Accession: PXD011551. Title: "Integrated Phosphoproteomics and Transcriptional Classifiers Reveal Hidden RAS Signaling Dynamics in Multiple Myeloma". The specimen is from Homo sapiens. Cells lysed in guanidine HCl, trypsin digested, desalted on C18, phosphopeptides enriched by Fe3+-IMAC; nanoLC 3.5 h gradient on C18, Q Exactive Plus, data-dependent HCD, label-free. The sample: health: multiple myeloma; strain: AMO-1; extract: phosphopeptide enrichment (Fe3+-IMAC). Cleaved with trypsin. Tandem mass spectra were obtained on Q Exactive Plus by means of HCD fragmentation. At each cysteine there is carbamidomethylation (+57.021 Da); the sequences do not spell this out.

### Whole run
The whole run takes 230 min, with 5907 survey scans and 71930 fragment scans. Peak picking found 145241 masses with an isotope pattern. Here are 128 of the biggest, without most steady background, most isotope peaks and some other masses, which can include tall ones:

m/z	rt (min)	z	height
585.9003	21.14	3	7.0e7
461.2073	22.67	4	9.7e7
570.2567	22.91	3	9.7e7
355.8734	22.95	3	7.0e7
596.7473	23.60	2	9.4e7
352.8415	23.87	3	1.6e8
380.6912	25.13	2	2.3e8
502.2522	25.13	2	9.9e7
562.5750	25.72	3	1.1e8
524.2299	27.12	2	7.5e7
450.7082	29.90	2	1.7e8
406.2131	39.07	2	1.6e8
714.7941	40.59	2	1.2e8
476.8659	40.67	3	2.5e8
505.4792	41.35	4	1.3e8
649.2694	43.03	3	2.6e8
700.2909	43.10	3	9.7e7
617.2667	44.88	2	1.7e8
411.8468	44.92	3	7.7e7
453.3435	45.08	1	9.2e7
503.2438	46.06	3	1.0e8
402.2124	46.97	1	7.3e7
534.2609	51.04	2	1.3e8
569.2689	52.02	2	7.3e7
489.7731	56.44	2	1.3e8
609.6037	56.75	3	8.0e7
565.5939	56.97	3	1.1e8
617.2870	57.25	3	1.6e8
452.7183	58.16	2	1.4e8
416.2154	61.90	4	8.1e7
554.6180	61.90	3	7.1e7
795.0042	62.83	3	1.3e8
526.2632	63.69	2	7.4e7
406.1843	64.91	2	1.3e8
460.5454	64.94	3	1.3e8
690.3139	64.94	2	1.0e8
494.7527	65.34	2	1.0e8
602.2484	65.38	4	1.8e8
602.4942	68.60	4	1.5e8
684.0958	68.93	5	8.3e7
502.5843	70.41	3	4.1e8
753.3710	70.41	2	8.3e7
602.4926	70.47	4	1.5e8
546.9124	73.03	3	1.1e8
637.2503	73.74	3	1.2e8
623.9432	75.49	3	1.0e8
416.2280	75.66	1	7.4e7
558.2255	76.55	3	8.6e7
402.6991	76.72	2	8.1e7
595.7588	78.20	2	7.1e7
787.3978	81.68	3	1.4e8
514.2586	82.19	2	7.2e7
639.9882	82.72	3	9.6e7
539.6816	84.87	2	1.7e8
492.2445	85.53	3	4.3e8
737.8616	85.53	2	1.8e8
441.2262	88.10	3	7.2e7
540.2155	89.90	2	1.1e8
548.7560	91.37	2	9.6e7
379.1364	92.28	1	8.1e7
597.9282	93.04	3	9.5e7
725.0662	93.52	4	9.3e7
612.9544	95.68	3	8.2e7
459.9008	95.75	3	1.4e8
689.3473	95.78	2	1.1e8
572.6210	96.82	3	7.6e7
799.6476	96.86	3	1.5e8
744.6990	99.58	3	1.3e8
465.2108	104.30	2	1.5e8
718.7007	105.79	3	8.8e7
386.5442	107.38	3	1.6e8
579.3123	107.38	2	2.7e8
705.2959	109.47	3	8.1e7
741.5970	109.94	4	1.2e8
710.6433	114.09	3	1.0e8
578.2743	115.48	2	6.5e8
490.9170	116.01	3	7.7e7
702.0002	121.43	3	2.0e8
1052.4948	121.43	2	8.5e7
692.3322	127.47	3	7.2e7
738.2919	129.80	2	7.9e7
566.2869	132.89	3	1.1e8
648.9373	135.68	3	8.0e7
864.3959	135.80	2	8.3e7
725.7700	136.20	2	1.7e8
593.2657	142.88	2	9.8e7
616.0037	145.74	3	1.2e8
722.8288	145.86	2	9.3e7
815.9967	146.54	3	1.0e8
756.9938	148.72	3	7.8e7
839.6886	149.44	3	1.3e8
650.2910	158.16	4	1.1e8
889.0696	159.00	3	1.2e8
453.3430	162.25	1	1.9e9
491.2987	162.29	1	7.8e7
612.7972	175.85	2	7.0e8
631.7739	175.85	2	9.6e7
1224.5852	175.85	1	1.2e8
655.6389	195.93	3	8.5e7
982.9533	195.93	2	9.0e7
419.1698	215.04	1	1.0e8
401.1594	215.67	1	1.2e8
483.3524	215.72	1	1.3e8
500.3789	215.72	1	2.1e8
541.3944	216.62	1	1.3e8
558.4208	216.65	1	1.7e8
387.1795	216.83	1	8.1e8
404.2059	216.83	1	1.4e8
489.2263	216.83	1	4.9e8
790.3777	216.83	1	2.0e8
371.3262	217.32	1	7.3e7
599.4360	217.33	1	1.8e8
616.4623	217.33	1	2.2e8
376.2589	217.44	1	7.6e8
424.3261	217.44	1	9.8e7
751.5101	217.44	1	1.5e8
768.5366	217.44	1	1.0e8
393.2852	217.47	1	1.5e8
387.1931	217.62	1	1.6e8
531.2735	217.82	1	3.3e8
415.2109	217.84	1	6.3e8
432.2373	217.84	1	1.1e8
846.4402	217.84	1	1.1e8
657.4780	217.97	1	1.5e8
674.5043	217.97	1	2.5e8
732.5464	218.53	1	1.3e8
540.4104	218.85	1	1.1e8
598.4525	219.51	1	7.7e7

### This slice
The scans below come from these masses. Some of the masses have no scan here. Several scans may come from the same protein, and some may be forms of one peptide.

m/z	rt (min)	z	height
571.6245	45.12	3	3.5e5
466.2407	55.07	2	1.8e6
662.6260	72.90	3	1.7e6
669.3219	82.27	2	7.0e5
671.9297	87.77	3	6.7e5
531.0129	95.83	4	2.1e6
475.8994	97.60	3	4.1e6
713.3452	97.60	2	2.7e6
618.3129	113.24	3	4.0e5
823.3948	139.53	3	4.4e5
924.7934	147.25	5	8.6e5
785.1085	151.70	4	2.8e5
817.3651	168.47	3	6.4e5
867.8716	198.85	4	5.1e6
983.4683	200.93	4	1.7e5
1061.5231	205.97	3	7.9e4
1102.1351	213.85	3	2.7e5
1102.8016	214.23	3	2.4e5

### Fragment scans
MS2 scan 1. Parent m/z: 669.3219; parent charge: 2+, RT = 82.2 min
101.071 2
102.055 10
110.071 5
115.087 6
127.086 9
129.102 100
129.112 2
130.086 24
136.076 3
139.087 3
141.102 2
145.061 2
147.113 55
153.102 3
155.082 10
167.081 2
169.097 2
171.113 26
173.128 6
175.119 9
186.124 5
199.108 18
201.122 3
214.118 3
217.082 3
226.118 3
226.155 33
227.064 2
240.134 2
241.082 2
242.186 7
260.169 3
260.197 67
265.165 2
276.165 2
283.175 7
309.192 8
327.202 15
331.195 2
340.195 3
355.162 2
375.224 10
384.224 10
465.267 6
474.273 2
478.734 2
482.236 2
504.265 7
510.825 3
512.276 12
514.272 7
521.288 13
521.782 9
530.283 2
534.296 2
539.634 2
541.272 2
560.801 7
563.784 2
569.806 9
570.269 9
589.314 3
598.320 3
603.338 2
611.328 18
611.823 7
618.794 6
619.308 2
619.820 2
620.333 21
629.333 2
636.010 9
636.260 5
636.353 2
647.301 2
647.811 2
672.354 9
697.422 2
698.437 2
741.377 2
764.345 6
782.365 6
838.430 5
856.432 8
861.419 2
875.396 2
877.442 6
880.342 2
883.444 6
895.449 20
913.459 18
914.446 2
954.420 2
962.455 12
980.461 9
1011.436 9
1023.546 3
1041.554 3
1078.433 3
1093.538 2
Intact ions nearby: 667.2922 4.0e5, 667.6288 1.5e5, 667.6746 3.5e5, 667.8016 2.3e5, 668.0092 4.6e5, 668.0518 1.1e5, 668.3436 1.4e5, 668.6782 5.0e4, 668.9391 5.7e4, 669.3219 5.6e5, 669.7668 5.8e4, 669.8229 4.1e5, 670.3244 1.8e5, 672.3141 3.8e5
Peak labels: 147.113 = y1 | 260.197 = y2 | 375.224 = y3 | 504.265 = y4 | 603.338 = y5 | 954.420 = y8 | 1011.436 = y9 | 570.269 = y10++ | 618.794 = y11++ | 199.108 = b2 | 327.202 = b3 | 384.224 = b4 | 1078.433 = b10 | 129.102 = y1-H2O | 130.086 = y1-NH3 | 242.186 = y2-H2O | 672.354 = y6-H3PO4 | 856.432 = y8-H3PO4 | 913.459 = y9-H3PO4 | 1041.554 = y10-H3PO4 | 521.288 = y10-H3PO4++ | 569.806 = y11-H3PO4++ | 309.192 = b3-H2O | 980.461 = b10-H3PO4 | 1093.538 = b11-H3PO4 | 171.113 = a2 | 620.333 = precursor-H3PO4++ | 127.086 = int(GP-CO) | 155.082 = int(GP) | 186.124 = int(KG) | 226.155 = int(PK) | 283.175 = int(PKG) | 102.055 = E immonium
Likeliest peptide: TPKGPSS[+79.9663]VEDIK
Confidence: likely
Competing matches: TPKGPS[+79.9663]SVEDIK (long shot)
The doubt is over which residue is modified.

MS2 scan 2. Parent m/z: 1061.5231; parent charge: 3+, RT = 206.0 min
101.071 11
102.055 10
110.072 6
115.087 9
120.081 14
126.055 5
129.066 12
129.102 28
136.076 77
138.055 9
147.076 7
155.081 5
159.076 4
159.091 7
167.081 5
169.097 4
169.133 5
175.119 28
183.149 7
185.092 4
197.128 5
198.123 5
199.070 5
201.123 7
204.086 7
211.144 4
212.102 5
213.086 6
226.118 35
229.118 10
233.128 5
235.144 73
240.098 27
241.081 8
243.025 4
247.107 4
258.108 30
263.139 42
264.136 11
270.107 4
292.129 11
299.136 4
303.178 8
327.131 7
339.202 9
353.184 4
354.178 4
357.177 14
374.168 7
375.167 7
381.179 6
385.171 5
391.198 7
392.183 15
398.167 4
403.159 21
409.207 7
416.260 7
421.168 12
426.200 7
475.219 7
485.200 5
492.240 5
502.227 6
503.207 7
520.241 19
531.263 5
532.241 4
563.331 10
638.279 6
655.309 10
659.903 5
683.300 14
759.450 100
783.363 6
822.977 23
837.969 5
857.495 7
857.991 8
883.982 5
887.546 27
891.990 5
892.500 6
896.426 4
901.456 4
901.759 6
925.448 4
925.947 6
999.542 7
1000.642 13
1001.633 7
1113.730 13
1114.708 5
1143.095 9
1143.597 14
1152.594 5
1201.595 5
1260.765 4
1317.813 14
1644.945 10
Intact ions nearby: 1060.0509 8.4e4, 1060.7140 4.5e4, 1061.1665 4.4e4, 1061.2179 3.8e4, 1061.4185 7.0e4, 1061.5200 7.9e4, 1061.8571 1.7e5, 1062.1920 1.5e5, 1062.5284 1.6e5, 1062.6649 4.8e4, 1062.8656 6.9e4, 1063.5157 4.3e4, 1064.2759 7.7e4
Peak labels: 175.119 = y1 | 303.178 = y2 | 416.260 = y3 | 563.331 = y4 | 759.450 = y6 | 887.546 = y7 | 1000.642 = y8 | 1113.730 = y9 | 1260.765 = y10 | 1317.813 = y11 | 1644.945 = y14 | 822.977 = y14++ | 263.139 = b2 | 392.183 = b3 | 520.241 = b4 | 683.300 = b5 | 857.495 = y15-H3PO4++ | 374.168 = b3-H2O | 502.227 = b4-H2O | 503.207 = b4-NH3 | 235.144 = a2 | 655.309 = a5 | 129.066 = int(GA) | 159.076 = int(GT) | 169.133 = int(PV-CO) | 197.128 = int(PV) | 201.123 = int(VE-CO) | 229.118 = int(VE) | 240.098 = int(EQ-H2O) | 258.108 = int(EQ) | 264.136 = int(QY-CO) | 292.129 = int(QY) | 357.177 = int(VEQ) | 385.171 = int(PTEG) | 391.198 = int(QYV) | 403.159 = int(EQY-H2O) | 421.168 = int(EQY) | 532.241 = int(PTEGF) | 101.071 = Q immonium | 102.055 = E immonium | 120.081 = F immonium | 136.076 = Y immonium | 857.991 = y15-H3PO4++ isotope
Likeliest peptide: YVEQYVGTEGASSS[+79.9663]PTEGFLLKPVFLQR
Confidence: likely
Competing matches: YVEQYVGTEGAS[+79.9663]SSPTEGFLLKPVFLQR (long shot); YVEQYVGTEGASS[+79.9663]SPTEGFLLKPVFLQR (long shot)
The doubt is over which residue is modified.

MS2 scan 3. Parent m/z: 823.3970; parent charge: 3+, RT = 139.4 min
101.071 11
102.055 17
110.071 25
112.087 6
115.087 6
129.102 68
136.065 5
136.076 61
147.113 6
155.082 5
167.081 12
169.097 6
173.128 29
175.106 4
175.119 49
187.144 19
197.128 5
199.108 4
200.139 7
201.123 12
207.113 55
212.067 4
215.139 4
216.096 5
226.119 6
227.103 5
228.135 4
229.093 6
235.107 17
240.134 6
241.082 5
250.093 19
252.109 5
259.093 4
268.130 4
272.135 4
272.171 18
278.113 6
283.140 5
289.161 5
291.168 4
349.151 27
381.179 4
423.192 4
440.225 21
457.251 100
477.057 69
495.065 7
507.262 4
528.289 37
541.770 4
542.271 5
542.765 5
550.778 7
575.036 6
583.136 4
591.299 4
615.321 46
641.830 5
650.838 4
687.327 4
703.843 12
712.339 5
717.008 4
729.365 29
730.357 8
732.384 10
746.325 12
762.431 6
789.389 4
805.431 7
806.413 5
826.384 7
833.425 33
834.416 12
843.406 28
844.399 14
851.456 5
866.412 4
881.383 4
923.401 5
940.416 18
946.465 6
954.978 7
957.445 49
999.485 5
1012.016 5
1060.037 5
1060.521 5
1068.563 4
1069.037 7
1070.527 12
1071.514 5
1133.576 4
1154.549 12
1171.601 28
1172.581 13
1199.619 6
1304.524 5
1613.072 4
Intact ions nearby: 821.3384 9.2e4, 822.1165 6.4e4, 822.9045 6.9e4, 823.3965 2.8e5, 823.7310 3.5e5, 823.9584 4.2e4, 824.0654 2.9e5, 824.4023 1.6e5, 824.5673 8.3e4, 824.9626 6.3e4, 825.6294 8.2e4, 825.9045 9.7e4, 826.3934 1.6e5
Peak labels: 175.119 = y1 | 289.161 = y2 | 457.251 = y4 | 528.289 = y5 | 615.321 = y6 | 729.365 = y7 | 843.406 = y8 | 957.445 = y9 | 1070.527 = y10 | 1060.521 = y19++ | 235.107 = b2 | 349.151 = b3 | 732.384 = b6 | 833.425 = b7 | 272.135 = y2-NH3 | 440.225 = y4-NH3 | 712.339 = y7-NH3 | 826.384 = y8-NH3 | 940.416 = y9-NH3 | 1154.549 = y11-NH3 | 954.978 = y18-H3PO4++ | 550.778 = b10-H3PO4++ | 1199.619 = b11-H3PO4 | 650.838 = b12-H3PO4++ | 207.113 = a2 | 805.431 = a7 | 169.097 = int(AP) | 173.128 = int(TV-CO) | 187.144 = int(TL-CO) | 197.128 = int(TL-H2O) | 199.108 = int(TP) | 200.139 = int(NL-CO) | 201.123 = int(TV) | 215.139 = int(TL) | 228.135 = int(NL) | 229.093 = int(NN) | 240.134 = int(APA) | 278.113 = int(YN) | 283.140 = int(PAN) | 112.087 = R-NH3 immonium | 136.076 = Y immonium
Likeliest peptide: AYNLNRTPS[+79.9663]TVTLNNNSAPANR
Confidence: likely
Competing matches: AYNLNRTPST[+79.9663]VTLNNNSAPANR (long shot)
The doubt is over which residue is modified.

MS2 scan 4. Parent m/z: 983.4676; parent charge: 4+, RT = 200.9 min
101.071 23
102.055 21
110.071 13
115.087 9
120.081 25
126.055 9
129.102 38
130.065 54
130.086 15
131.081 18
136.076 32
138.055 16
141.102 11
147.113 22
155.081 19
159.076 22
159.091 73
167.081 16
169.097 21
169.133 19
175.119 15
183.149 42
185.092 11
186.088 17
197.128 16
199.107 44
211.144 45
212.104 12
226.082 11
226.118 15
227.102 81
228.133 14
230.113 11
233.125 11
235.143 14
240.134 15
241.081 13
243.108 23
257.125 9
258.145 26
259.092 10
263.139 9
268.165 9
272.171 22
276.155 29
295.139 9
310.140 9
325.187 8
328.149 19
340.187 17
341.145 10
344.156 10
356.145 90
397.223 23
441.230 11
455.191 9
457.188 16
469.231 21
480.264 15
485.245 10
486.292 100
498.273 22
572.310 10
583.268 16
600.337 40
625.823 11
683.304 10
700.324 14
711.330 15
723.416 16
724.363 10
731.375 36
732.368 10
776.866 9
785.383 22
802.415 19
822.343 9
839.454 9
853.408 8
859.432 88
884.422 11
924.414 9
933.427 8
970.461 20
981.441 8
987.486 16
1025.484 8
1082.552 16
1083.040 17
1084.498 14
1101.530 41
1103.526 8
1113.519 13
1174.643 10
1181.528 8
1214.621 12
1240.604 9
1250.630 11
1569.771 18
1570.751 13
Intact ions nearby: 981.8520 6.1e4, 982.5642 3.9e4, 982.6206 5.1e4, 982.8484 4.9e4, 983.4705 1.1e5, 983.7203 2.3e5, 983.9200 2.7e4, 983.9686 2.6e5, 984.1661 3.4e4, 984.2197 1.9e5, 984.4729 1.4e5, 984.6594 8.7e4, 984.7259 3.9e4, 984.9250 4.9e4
Peak labels: 147.113 = y1 | 276.155 = y2 | 486.292 = y4 | 600.337 = y5 | 731.375 = y6 | 802.415 = y7 | 859.432 = y8 | 987.486 = y9 | 1101.530 = y10 | 1214.621 = y11 | 1569.771 = y14 | 785.383 = y14++ | 159.076 = b2 | 344.156 = b4 | 700.324 = b7 | 981.441 = b18++ | 129.102 = y1-H2O | 130.086 = y1-NH3 | 258.145 = y2-H2O | 970.461 = y9-NH3 | 485.245 = y9-H2O++ | 1084.498 = y10-NH3 | 776.866 = y14-NH3++ | 455.191 = b5-H2O | 683.304 = b7-NH3 | 1025.484 = b10-H2O | 1240.604 = b12-H3PO4 | 924.414 = b17-NH3++ | 131.081 = a2 | 257.125 = int(AGQ) | 310.140 = int(PET-H2O) | 325.187 = int(NPL) | 328.149 = int(PET) | 340.187 = int(PLE) | 356.145 = int(PEE) | 397.223 = int(PLW) | 469.231 = int(PEEI) | 498.273 = int(PLWT) | 583.268 = int(PEEIN) | 711.330 = int(PEEINQ) | 724.363 = int(PLWTPE) | 101.071 = Q immonium | 102.055 = E immonium | 159.091 = W immonium
Likeliest peptide: SAGQENLETLKS[+79.9663]PETQAPLWTPEEINQGAMNPLEK
Confidence: toss-up
Competing matches: SAGQENLET[+79.9663]LKSPETQAPLWTPEEINQGAMNPLEK (long shot)
The doubt is over which residue is modified.

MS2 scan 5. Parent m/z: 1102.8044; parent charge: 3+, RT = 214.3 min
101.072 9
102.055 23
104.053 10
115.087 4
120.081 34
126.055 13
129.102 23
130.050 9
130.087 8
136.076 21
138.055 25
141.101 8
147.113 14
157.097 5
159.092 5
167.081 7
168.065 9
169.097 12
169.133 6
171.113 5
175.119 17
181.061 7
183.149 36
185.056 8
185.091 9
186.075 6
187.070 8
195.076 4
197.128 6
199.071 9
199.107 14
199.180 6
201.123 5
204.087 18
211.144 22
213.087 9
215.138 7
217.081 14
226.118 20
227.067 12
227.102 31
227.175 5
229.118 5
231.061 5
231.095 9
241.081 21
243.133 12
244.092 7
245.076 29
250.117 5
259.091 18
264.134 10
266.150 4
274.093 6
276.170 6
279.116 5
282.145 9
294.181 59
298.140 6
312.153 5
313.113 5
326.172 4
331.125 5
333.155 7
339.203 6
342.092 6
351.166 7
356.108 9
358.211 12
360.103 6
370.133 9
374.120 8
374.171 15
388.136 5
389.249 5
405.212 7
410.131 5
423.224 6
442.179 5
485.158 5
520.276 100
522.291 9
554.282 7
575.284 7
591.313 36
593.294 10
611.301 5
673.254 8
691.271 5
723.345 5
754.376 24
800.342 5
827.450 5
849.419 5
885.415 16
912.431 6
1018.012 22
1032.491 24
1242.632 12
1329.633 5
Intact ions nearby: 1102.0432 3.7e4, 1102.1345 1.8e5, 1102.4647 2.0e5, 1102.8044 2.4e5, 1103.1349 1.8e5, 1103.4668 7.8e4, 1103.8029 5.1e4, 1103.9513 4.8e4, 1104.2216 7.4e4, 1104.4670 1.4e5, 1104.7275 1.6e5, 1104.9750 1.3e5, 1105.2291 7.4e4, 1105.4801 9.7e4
Peak labels: 147.113 = y1 | 294.181 = y2 | 423.224 = y3 | 520.276 = y4 | 591.313 = y5 | 754.376 = y6 | 885.415 = y7 | 1242.632 = y10 | 243.133 = b2 | 410.131 = b3 | 1032.491 = b9 | 129.102 = y1-H2O | 130.087 = y1-NH3 | 276.170 = y2-H2O | 405.212 = y3-H2O | 312.153 = b3-H3PO4 | 611.301 = b6-H3PO4 | 691.271 = b6-H2O | 215.138 = a2 | 298.140 = int(APE) | 313.113 = int(SQD-H2O) | 331.125 = int(SQD) | 358.211 = int(PIF) | 374.171 = int(PEF) | 442.179 = int(FMY) | 554.282 = int(PLLDD) | 101.072 = Q immonium | 102.055 = E immonium | 104.053 = M immonium | 120.081 = F immonium | 136.076 = Y immonium
Likeliest peptide: LES[+79.9663]PTTPLLDDMDGSQDS[+79.9663]PIFMYAPEFK with an M+2 precursor
Confidence: toss-up
Competing matches: LES[+79.9663]PTTPLLDDMDGS[+79.9663]QDSPIFMYAPEFK with an M+2 precursor (long shot); LES[+79.9663]PTT[+79.9663]PLLDDMDGSQDSPIFMYAPEFK with an M+2 precursor (long shot)
The doubt is over which residue is modified.

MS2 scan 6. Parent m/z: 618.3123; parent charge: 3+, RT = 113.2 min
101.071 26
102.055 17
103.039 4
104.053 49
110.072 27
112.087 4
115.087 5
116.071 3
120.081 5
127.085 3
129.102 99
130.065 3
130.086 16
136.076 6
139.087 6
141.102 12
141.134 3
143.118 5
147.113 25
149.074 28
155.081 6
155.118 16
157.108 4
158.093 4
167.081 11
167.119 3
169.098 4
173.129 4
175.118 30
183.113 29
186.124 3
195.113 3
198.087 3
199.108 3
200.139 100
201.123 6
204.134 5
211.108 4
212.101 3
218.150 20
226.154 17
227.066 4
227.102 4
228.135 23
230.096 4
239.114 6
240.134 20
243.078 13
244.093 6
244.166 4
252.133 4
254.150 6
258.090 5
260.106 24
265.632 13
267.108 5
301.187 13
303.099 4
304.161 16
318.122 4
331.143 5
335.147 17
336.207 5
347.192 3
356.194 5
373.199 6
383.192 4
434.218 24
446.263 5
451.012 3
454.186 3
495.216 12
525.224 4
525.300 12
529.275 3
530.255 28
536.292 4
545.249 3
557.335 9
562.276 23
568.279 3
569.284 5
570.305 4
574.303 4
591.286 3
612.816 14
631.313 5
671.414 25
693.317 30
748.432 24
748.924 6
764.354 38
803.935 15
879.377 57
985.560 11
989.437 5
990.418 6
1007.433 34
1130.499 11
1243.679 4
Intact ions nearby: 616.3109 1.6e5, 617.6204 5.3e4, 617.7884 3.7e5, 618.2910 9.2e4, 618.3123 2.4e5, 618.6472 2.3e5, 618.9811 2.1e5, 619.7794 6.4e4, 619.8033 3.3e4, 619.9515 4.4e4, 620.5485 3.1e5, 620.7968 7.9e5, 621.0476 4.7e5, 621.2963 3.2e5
Peak labels: 147.113 = y1 | 218.150 = y2 | 347.192 = y3 | 446.263 = y4 | 671.414 = y6 | 336.207 = y6++ | 985.560 = y10 | 557.335 = y11++ | 260.106 = b2 | 331.143 = b3 | 129.102 = y1-H2O | 130.086 = y1-NH3 | 200.139 = y2-H2O | 201.123 = y2-NH3 | 748.432 = y15-H3PO4++ | 243.078 = b2-NH3 | 454.186 = b8-H2O++ | 101.071 = Q immonium | 102.055 = E immonium | 104.053 = M immonium
Likeliest peptide: MQAS[+79.9663]IEKGGSLPKVEAK
Confidence: near certain

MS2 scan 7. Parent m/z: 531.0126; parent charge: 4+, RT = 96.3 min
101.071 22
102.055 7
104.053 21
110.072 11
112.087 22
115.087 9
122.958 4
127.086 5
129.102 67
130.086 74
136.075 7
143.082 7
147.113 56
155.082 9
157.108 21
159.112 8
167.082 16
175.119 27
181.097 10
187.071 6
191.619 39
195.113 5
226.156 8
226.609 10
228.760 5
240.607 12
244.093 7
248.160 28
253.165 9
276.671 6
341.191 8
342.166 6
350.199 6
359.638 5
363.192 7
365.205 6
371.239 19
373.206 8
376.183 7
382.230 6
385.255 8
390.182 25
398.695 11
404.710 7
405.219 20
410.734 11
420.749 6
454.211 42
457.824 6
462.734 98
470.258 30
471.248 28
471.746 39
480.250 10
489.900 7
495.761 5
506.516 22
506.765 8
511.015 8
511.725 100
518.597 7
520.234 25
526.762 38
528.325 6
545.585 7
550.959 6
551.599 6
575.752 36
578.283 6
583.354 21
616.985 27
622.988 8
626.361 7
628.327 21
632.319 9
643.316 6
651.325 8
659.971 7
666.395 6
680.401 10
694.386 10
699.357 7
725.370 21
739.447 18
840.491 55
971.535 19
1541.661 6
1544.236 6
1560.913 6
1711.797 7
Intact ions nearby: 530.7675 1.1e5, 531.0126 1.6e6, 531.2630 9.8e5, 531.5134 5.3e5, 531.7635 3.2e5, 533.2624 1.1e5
Peak labels: 147.113 = y1 | 373.206 = y3 | 470.258 = y4 | 626.361 = y5 | 739.447 = y6 | 840.491 = y7 | 420.749 = y7++ | 971.535 = y8 | 157.108 = b2++ | 240.607 = b3++ | 390.182 = b6++ | 454.211 = b7++ | 511.725 = b8++ | 575.752 = b9++ | 129.102 = y1-H2O | 130.086 = y1-NH3 | 382.230 = b3-H3PO4 | 191.619 = b3-H3PO4++ | 248.160 = b4-H3PO4++ | 276.671 = b5-H3PO4++ | 341.191 = b6-H3PO4++ | 405.219 = b7-H3PO4++ | 462.734 = b8-H3PO4++ | 699.357 = b12-H3PO4++ | 506.516 = precursor-H3PO4++++ | 526.762 = precursor-NH3++++ | 187.071 = int(GE) | 195.113 = int(PP) | 244.093 = int(QD) | 371.239 = int(TLR) | 101.071 = Q immonium | 102.055 = E immonium | 104.053 = M immonium | 112.087 = R-NH3 immonium | 506.765 = precursor-H3PO4++++ isotope
Likeliest peptide: RRS[+79.9663]LGEQDQMTLRPPEK
Confidence: near certain

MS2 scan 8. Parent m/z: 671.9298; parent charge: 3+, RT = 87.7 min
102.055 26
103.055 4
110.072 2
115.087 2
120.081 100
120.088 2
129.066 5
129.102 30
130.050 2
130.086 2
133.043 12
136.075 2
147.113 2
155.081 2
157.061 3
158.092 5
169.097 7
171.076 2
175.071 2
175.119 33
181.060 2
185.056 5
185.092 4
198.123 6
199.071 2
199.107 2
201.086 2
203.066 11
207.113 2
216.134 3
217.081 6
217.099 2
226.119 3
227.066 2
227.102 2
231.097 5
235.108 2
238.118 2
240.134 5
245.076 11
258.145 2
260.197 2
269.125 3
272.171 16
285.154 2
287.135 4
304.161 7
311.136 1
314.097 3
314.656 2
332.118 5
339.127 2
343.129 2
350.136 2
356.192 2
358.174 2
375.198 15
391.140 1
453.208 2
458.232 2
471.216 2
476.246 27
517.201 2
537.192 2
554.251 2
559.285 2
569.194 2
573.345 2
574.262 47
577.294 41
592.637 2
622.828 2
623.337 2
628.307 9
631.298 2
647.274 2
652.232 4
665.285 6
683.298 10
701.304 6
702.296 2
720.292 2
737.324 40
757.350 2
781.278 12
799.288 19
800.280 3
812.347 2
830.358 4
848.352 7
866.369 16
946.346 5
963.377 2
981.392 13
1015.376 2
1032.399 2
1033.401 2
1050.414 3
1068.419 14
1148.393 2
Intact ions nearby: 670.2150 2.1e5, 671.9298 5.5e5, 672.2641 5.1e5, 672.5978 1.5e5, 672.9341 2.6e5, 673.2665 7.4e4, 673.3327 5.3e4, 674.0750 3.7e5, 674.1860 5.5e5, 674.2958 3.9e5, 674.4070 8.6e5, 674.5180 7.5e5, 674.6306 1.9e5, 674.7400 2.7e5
Peak labels: 175.119 = y1 | 304.161 = y2 | 375.198 = y3 | 476.246 = y4 | 577.294 = y5 | 737.324 = y6 | 866.369 = y7 | 981.392 = y8 | 1068.419 = y9 | 216.134 = b2 | 569.194 = b5 | 799.288 = b7 | 946.346 = b8 | 517.201 = b9++ | 158.092 = y1-NH3 | 287.135 = y2-NH3 | 358.174 = y3-NH3 | 458.232 = y4-H2O | 559.285 = y5-H2O | 720.292 = y6-NH3 | 848.352 = y7-H2O | 963.377 = y8-H2O | 1050.414 = y9-H2O | 198.123 = b2-H2O | 199.107 = b2-NH3 | 285.154 = b3-H3PO4 | 356.192 = b4-H3PO4 | 471.216 = b5-H3PO4 | 652.232 = b6-H2O | 701.304 = b7-H3PO4 | 781.278 = b7-H2O | 391.140 = b7-H2O++ | 1015.376 = b9-H2O | 175.071 = int(SD-CO) | 185.056 = int(SD-H2O) | 199.071 = int(DT-H2O) | 201.086 = int(AE) | 203.066 = int(SD) | 207.113 = int(FS-CO) | 217.081 = int(DT) | 217.099 = int(FS-H2O) | 227.066 = int(DE-H2O) | 231.097 = int(TE) | 235.108 = int(FS) | 245.076 = int(DE) | 350.136 = int(FSD) | 102.055 = E immonium | 120.081 = F immonium | 133.043 = C(cam) immonium
Likeliest peptide: KSS[+79.9663]ADTEFSDECTTAER
Confidence: very likely
Competing matches: KS[+79.9663]SADTEFSDECTTAER (long shot)
The doubt is over which residue is modified.

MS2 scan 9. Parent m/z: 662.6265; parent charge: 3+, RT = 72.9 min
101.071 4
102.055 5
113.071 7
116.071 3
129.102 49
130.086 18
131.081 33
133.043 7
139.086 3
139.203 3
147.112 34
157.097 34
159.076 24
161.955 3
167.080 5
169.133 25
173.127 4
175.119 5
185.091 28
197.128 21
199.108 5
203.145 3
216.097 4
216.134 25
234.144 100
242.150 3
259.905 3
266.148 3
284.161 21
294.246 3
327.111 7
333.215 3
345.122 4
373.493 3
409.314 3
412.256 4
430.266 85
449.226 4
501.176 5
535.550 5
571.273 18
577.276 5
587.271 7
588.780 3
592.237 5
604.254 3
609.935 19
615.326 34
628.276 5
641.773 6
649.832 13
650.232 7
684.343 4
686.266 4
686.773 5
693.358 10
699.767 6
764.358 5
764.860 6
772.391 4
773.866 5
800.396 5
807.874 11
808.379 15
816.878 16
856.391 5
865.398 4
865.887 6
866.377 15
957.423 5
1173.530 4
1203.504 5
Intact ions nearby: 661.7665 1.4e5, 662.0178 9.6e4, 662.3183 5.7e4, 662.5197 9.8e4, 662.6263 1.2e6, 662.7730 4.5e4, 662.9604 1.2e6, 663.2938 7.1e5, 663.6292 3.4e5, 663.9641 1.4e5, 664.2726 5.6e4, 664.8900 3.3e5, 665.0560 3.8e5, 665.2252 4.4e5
Peak labels: 147.112 = y1 | 234.144 = y2 | 333.215 = y3 | 430.266 = y4 | 615.326 = y12++ | 609.935 = y17+++ | 159.076 = b2 | 129.102 = y1-H2O | 130.086 = y1-NH3 | 216.134 = y2-H2O | 412.256 = y4-H2O | 649.832 = y13-H3PO4++ | 693.358 = y14-H3PO4++ | 816.878 = y16-H3PO4++ | 131.081 = a2 | 157.097 = int(GV) | 167.080 = int(SP-H2O) | 169.133 = int(VP-CO) | 185.091 = int(SP) | 197.128 = int(VP) | 199.108 = int(PT) | 266.148 = int(PVS-H2O) | 284.161 = int(PVS) | 327.111 = int(PSC-H2O) | 345.122 = int(PSC) | 133.043 = C(cam) immonium
Likeliest peptide: ASPSCSS[+79.9663]PTRDSSGVPVSK
Confidence: very likely

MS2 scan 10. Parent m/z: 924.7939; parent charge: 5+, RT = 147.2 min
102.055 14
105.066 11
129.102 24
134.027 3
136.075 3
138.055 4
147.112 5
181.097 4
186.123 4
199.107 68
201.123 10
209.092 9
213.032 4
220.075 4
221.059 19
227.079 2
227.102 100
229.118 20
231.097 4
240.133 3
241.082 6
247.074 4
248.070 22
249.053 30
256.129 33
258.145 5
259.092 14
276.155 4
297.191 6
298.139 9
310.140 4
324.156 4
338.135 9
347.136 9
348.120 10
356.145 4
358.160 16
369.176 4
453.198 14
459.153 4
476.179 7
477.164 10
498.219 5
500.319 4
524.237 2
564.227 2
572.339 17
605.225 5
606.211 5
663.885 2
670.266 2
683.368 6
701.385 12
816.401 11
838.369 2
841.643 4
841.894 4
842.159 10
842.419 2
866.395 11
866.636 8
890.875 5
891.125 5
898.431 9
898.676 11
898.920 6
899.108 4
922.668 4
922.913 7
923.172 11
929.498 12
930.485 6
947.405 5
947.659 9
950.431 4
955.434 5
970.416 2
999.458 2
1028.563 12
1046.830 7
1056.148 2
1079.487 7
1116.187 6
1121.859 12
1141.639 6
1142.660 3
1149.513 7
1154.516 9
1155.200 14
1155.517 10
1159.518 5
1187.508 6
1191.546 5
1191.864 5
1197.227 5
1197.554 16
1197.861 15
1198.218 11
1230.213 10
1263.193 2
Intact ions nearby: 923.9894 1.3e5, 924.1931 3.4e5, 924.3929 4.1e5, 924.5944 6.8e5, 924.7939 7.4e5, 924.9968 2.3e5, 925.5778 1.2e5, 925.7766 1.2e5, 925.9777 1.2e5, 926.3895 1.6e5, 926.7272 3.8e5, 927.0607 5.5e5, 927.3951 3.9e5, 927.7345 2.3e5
Peak labels: none made
Likeliest peptide: not identified

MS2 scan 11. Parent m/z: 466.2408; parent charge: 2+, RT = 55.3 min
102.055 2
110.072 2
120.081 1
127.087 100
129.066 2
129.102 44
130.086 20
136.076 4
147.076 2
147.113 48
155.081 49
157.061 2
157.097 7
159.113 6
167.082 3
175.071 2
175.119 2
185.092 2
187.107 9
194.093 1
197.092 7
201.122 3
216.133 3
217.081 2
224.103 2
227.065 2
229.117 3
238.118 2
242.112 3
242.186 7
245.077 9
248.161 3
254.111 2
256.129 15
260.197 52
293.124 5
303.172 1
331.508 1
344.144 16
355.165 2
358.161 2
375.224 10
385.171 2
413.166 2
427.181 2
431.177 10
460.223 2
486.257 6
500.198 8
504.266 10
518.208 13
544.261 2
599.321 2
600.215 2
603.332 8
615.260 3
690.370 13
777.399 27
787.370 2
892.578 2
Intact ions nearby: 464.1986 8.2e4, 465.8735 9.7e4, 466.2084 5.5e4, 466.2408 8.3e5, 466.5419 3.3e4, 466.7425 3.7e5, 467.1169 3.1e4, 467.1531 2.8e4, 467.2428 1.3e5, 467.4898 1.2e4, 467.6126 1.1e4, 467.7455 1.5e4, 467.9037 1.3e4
Peak labels: 147.113 = y1 | 260.197 = y2 | 375.224 = y3 | 504.266 = y4 | 603.332 = y5 | 690.370 = y6 | 777.399 = y7 | 155.081 = b2 | 242.112 = b3 | 129.102 = y1-H2O | 130.086 = y1-NH3 | 242.186 = y2-H2O | 486.257 = y4-H2O | 224.103 = b3-H2O | 127.087 = a2 | 147.076 = int(SS-CO) | 157.061 = int(SS-H2O) | 157.097 = int(PS-CO) | 159.113 = int(SV-CO) | 167.082 = int(PS-H2O) | 175.071 = int(SS) | 185.092 = int(PS) | 187.107 = int(SV) | 201.122 = int(VE-CO) | 217.081 = int(ED-CO) | 227.065 = int(ED-H2O) | 229.117 = int(VE) | 245.077 = int(ED) | 344.144 = int(VED) | 358.161 = int(EDI) | 431.177 = int(SVED) | 615.260 = int(PSSVED) | 102.055 = E immonium
Likeliest peptide: GPSSVEDIK
Confidence: near certain

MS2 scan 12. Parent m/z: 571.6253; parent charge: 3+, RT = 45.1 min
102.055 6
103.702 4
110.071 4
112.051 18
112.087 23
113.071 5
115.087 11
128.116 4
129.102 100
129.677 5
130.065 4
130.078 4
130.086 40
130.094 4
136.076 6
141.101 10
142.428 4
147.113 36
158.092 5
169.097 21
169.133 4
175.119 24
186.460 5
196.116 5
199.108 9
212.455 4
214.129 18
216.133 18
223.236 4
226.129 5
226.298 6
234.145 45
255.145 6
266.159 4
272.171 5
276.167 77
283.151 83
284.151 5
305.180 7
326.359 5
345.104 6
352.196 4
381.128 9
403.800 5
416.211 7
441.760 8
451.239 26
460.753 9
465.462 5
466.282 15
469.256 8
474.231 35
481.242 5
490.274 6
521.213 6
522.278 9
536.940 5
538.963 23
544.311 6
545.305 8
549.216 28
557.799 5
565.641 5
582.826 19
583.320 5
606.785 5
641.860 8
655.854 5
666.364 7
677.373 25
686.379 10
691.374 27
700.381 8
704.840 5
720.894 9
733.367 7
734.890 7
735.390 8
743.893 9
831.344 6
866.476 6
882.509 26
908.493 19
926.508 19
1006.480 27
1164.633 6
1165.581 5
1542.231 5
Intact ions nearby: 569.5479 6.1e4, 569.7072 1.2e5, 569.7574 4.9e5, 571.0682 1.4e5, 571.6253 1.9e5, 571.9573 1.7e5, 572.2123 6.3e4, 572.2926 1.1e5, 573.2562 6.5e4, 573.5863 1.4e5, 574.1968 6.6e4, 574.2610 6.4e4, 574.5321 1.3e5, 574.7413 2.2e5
Peak labels: 147.113 = y1 | 234.145 = y2 | 305.180 = y3 | 882.509 = y9 | 441.760 = y9++ | 1164.633 = y12 | 582.826 = y12++ | 214.129 = b2 | 381.128 = b3 | 549.216 = b5 | 831.344 = b8 | 606.785 = b12++ | 704.840 = b14++ | 129.102 = y1-H2O | 130.086 = y1-NH3 | 216.133 = y2-H2O | 490.274 = y10-NH3++ | 196.116 = b2-H2O | 283.151 = b3-H3PO4 | 451.239 = b5-H3PO4 | 733.367 = b8-H3PO4 | 522.278 = b11-H3PO4++ | 557.799 = b12-H3PO4++ | 655.854 = b14-H3PO4++ | 691.374 = b15-H3PO4++ | 734.890 = b16-H3PO4++ | 538.963 = precursor-H3PO4+++ | 141.101 = int(PA-CO) | 169.097 = int(PA) | 112.087 = R-NH3 immonium | 735.390 = b16-H3PO4++ isotope
Likeliest peptide: RGS[+79.9663]PAPANPGRAPVASK
Confidence: near certain

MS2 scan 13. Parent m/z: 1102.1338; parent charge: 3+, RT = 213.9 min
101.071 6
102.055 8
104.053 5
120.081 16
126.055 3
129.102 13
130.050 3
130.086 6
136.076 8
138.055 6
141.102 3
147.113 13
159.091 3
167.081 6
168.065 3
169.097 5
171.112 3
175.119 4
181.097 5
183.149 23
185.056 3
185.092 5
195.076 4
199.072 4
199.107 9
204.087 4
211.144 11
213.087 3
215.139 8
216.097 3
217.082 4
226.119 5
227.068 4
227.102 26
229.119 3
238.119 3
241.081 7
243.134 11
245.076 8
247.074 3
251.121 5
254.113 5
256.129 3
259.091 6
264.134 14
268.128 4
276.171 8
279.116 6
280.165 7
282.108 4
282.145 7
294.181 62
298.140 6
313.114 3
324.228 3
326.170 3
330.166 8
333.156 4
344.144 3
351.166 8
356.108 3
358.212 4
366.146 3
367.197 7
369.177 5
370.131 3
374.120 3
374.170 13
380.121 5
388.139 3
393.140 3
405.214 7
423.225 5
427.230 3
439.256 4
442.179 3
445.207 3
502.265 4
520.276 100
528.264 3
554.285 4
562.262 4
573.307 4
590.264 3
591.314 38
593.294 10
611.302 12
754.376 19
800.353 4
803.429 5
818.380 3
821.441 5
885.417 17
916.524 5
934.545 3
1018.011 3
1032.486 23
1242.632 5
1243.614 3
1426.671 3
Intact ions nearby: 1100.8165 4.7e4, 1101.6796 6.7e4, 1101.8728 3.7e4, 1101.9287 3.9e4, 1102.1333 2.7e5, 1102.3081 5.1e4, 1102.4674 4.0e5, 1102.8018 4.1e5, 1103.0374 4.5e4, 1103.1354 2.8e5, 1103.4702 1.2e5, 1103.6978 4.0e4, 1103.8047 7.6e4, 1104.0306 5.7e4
Peak labels: 147.113 = y1 | 294.181 = y2 | 423.225 = y3 | 520.276 = y4 | 591.314 = y5 | 754.376 = y6 | 885.417 = y7 | 1242.632 = y10 | 243.134 = b2 | 330.166 = b3 | 528.264 = b5 | 129.102 = y1-H2O | 130.086 = y1-NH3 | 276.171 = y2-H2O | 405.214 = y3-H2O | 502.265 = y4-H2O | 573.307 = y5-H2O | 369.177 = y6-NH3++ | 1426.671 = y12-H3PO4 | 611.302 = b6-H3PO4 | 821.441 = b8-H3PO4 | 215.139 = a2 | 141.102 = int(AP-CO) | 167.081 = int(SP-H2O) | 169.097 = int(AP) | 171.112 = int(PT-CO) | 181.097 = int(PT-H2O) | 183.149 = int(PL-CO) | 185.092 = int(SP) | 199.072 = int(ES-H2O) | 199.107 = int(PT) | 211.144 = int(PL) | 216.097 = int(SQ) | 217.082 = int(ES) | 227.102 = int(PE) | 229.119 = int(LD) | 247.074 = int(DM) | 251.121 = int(FM-CO) | 279.116 = int(FM) | 298.140 = int(APE) | 324.228 = int(PLL) | 344.144 = int(LDD) | 358.212 = int(PIF) | 366.146 = int(MYA) | 374.170 = int(PEF) | 380.121 = int(PTT[+79.9663]) | 439.256 = int(PLLD) | 442.179 = int(FMY) | 445.207 = int(APEF) | 554.285 = int(PLLDD) | 101.071 = Q immonium | 102.055 = E immonium | 104.053 = M immonium | 120.081 = F immonium | 136.076 = Y immonium
Likeliest peptide: LESPTT[+79.9663]PLLDDMDGSQDS[+79.9663]PIFMYAPEFK
Confidence: likely
Competing matches: LESPTT[+79.9663]PLLDDMDGS[+79.9663]QDSPIFMYAPEFK (long shot); LESPTTPLLDDMDGS[+79.9663]QDS[+79.9663]PIFMYAPEFK (long shot)
The doubt is over which residue is modified.

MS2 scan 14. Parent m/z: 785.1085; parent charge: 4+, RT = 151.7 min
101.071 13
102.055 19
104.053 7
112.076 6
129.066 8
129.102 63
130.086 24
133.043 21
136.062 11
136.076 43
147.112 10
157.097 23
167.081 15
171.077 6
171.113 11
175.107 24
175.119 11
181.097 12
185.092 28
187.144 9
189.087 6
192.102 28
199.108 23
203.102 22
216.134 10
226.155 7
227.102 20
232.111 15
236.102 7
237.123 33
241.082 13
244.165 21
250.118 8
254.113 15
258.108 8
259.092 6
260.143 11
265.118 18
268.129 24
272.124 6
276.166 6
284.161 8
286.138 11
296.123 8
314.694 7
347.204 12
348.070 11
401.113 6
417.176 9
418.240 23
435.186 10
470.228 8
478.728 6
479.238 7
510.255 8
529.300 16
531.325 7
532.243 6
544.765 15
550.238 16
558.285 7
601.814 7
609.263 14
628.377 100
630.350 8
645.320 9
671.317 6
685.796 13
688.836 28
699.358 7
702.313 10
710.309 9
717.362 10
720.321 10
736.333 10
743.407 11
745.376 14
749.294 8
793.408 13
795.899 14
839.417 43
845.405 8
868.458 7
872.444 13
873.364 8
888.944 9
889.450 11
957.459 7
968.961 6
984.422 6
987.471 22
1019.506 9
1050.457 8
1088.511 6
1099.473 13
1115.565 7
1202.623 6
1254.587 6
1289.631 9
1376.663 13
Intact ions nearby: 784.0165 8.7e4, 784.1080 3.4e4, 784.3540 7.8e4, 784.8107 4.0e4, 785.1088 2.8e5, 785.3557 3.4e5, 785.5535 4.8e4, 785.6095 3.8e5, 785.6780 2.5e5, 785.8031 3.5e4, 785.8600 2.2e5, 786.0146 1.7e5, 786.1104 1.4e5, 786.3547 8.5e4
Peak labels: 175.119 = y1 | 276.166 = y2 | 347.204 = y3 | 418.240 = y4 | 531.325 = y5 | 628.377 = y6 | 314.694 = y6++ | 743.407 = y7 | 872.444 = y8 | 987.471 = y9 | 1115.565 = y10 | 558.285 = y10++ | 1289.631 = y12 | 645.320 = y12++ | 1376.663 = y13 | 688.836 = y13++ | 745.376 = y14++ | 795.899 = y15++ | 839.417 = y16++ | 888.944 = y17++ | 968.961 = y18++ | 203.102 = b2 | 185.092 = b2-H2O | 532.243 = b5-NH3 | 717.362 = b7-H3PO4 | 845.405 = b8-H3PO4 | 175.107 = a2 | 101.071 = Q immonium | 102.055 = E immonium | 104.053 = M immonium | 133.043 = C(cam) immonium | 889.450 = y17++ isotope
Likeliest peptide: TTMKSS[+79.9663]VQEECVSTISSSKDEDPLAATR
Confidence: toss-up
Competing matches: TTMKS[+79.9663]SVQEECVSTISSSKDEDPLAATR (long shot)
The doubt is over which residue is modified.

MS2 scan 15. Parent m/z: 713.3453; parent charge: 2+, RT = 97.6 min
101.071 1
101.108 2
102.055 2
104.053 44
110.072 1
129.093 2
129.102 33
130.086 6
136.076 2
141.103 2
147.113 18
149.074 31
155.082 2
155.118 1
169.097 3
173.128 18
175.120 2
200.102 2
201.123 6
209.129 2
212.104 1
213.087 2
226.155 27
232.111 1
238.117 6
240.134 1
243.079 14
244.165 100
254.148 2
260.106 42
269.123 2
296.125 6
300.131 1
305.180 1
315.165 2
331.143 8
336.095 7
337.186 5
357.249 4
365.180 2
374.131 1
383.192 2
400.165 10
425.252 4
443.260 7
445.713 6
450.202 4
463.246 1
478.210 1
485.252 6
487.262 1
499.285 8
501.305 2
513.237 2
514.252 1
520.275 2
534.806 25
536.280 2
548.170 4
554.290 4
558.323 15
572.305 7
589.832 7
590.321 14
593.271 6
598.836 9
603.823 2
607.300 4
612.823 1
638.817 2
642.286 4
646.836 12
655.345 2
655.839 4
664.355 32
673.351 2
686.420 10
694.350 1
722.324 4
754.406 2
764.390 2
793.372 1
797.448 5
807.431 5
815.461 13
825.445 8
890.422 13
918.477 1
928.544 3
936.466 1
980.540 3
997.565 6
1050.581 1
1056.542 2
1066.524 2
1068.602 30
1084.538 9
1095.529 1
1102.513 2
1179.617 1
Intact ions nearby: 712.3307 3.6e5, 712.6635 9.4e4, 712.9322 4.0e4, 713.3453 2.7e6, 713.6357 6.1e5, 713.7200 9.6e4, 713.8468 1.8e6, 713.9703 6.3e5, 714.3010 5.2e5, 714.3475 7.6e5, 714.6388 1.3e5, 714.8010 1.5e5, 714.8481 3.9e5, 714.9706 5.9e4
Relative to scan 6, this peptide measures about 427.24 Da lighter. Recurring here: that scan's b2, b3 and y1. Moved by the same mass: that scan's y10 to 558.323 (y6 here).
Peak labels: 147.113 = y1 | 244.165 = y2 | 357.249 = y3 | 501.305 = y5 | 558.323 = y6 | 686.420 = y7 | 815.461 = y8 | 928.544 = y9 | 260.106 = b2 | 331.143 = b3 | 129.102 = y1-H2O | 130.086 = y1-NH3 | 226.155 = y2-H2O | 797.448 = y8-H2O | 997.565 = y10-H3PO4 | 499.285 = y10-H3PO4++ | 1068.602 = y11-H3PO4 | 534.806 = y11-H3PO4++ | 598.836 = y12-H3PO4++ | 638.817 = y12-H2O++ | 243.079 = b2-NH3 | 400.165 = b4-H3PO4 | 642.286 = b6-H3PO4 | 1084.538 = b11-H3PO4 | 232.111 = a2 | 664.355 = precursor-H3PO4++ | 173.128 = int(SL-CO) | 200.102 = int(QA) | 201.123 = int(SL) | 315.165 = int(EKG) | 101.071 = Q immonium | 101.108 = K immonium | 102.055 = E immonium | 104.053 = M immonium
Likeliest peptide: MQAS[+79.9663]IEKGGSLPK
Confidence: near certain

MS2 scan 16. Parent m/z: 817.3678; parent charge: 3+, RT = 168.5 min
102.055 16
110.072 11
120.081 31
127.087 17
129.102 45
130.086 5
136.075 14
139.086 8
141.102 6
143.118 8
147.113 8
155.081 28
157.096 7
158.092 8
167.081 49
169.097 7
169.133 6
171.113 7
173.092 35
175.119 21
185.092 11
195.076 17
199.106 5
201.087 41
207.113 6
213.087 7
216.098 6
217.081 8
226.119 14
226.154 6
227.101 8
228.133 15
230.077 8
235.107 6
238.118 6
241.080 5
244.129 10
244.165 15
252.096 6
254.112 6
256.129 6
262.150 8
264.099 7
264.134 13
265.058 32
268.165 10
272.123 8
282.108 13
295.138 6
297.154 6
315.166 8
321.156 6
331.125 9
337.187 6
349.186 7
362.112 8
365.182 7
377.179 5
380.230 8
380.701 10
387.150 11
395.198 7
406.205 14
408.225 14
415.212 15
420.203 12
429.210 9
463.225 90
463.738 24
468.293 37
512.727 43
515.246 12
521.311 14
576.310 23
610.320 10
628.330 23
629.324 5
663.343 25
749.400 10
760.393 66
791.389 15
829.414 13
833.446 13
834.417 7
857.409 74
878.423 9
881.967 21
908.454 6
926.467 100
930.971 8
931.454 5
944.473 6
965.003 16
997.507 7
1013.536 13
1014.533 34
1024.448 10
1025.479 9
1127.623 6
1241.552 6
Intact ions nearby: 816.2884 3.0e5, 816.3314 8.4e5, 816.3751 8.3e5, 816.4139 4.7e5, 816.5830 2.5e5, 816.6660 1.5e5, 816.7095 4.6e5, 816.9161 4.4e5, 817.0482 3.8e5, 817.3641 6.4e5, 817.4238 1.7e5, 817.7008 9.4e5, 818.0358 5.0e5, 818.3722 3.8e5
Peak labels: 175.119 = y1 | 262.150 = y2 | 349.186 = y3 | 406.205 = y4 | 463.225 = y5 | 576.310 = y6 | 663.343 = y7 | 760.393 = y8 | 380.701 = y8++ | 1024.448 = y10 | 512.727 = y10++ | 201.087 = b2 | 272.123 = b3 | 387.150 = b4 | 515.246 = b5 | 628.330 = b6 | 791.389 = b7 | 878.423 = b8 | 1241.552 = b11 | 158.092 = y1-NH3 | 829.414 = y9-H3PO4 | 415.212 = y9-H3PO4++ | 926.467 = y10-H3PO4 | 463.738 = y10-H3PO4++ | 997.507 = y11-H3PO4 | 254.112 = b3-H2O | 610.320 = b6-H2O | 173.092 = a2 | 244.129 = a3 | 141.102 = int(AP-CO) | 143.118 = int(IG-CO) | 157.096 = int(PS-CO) | 167.081 = int(PS-H2O) | 169.097 = int(AP) | 171.113 = int(IG) | 185.092 = int(PS) | 207.113 = int(SF-CO) | 217.081 = int(TD) | 228.133 = int(IGG) | 230.077 = int(DN) | 235.107 = int(SF) | 265.058 = int(PS[+79.9663]) | 315.166 = int(ADK) | 331.125 = int(TDN) | 362.112 = int(PS[+79.9663]P) | 102.055 = E immonium | 120.081 = F immonium | 136.075 = Y immonium
Likeliest peptide: AEADKIYSFTDNAPS[+79.9663]PSIGGSSR
Confidence: near certain

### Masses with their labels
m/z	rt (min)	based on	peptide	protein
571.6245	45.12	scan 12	RGS[+79.9663]PAPANPGRAPVASK	RPS6KA4
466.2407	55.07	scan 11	GPSSVEDIK	NPM1
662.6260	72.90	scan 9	ASPSCSS[+79.9663]PTRDSSGVPVSK	NOPCHAP1
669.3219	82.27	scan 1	TPKGPSS[+79.9663]VEDIK (site uncertain)	NPM1
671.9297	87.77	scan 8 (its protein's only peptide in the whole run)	KSS[+79.9663]ADTEFSDECTTAER (site uncertain)	YTHDC2 (rests on one peptide)
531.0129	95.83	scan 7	RRS[+79.9663]LGEQDQMTLRPPEK	NES
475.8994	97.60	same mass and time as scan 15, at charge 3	MQAS[+79.9663]IEKGGSLPK	NPM1
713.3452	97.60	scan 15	MQAS[+79.9663]IEKGGSLPK	NPM1
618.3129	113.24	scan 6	MQAS[+79.9663]IEKGGSLPKVEAK	NPM1
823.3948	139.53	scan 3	AYNLNRTPS[+79.9663]TVTLNNNSAPANR (site uncertain)	KIDINS220
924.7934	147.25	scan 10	unknown	-
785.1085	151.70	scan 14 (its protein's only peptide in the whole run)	TTMKSS[+79.9663]VQEECVSTISSSKDEDPLAATR (site uncertain)	TRMT10C (rests on one peptide)
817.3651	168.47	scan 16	AEADKIYSFTDNAPS[+79.9663]PSIGGSSR	ZNF609
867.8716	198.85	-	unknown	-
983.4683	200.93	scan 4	SAGQENLETLKS[+79.9663]PETQAPLWTPEEINQGAMNPLEK (site uncertain)	NES
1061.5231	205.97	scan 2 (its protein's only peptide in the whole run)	YVEQYVGTEGASSS[+79.9663]PTEGFLLKPVFLQR (site uncertain)	SIN3B (rests on one peptide)
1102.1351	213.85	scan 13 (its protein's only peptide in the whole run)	LESPTT[+79.9663]PLLDDMDGSQDS[+79.9663]PIFMYAPEFK (site uncertain)	TXNIP (rests on one peptide)
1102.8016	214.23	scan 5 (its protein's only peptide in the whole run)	LES[+79.9663]PTTPLLDDMDGSQDS[+79.9663]PIFMYAPEFK with an M+2 precursor (only a guess)	TXNIP, if the peptide is right (rests on one peptide)

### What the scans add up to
- Scans 1, 6, 11 and 15: 4 peptides of Nucleophosmin (NPM1, P06748). These scans cover residues 237-248 and 251-267 of its 294 residues.
- Scans 4 and 7: 2 peptides of Nestin (NES, P48681). These scans cover residues 766-782 and 831-865 of its 1621 residues.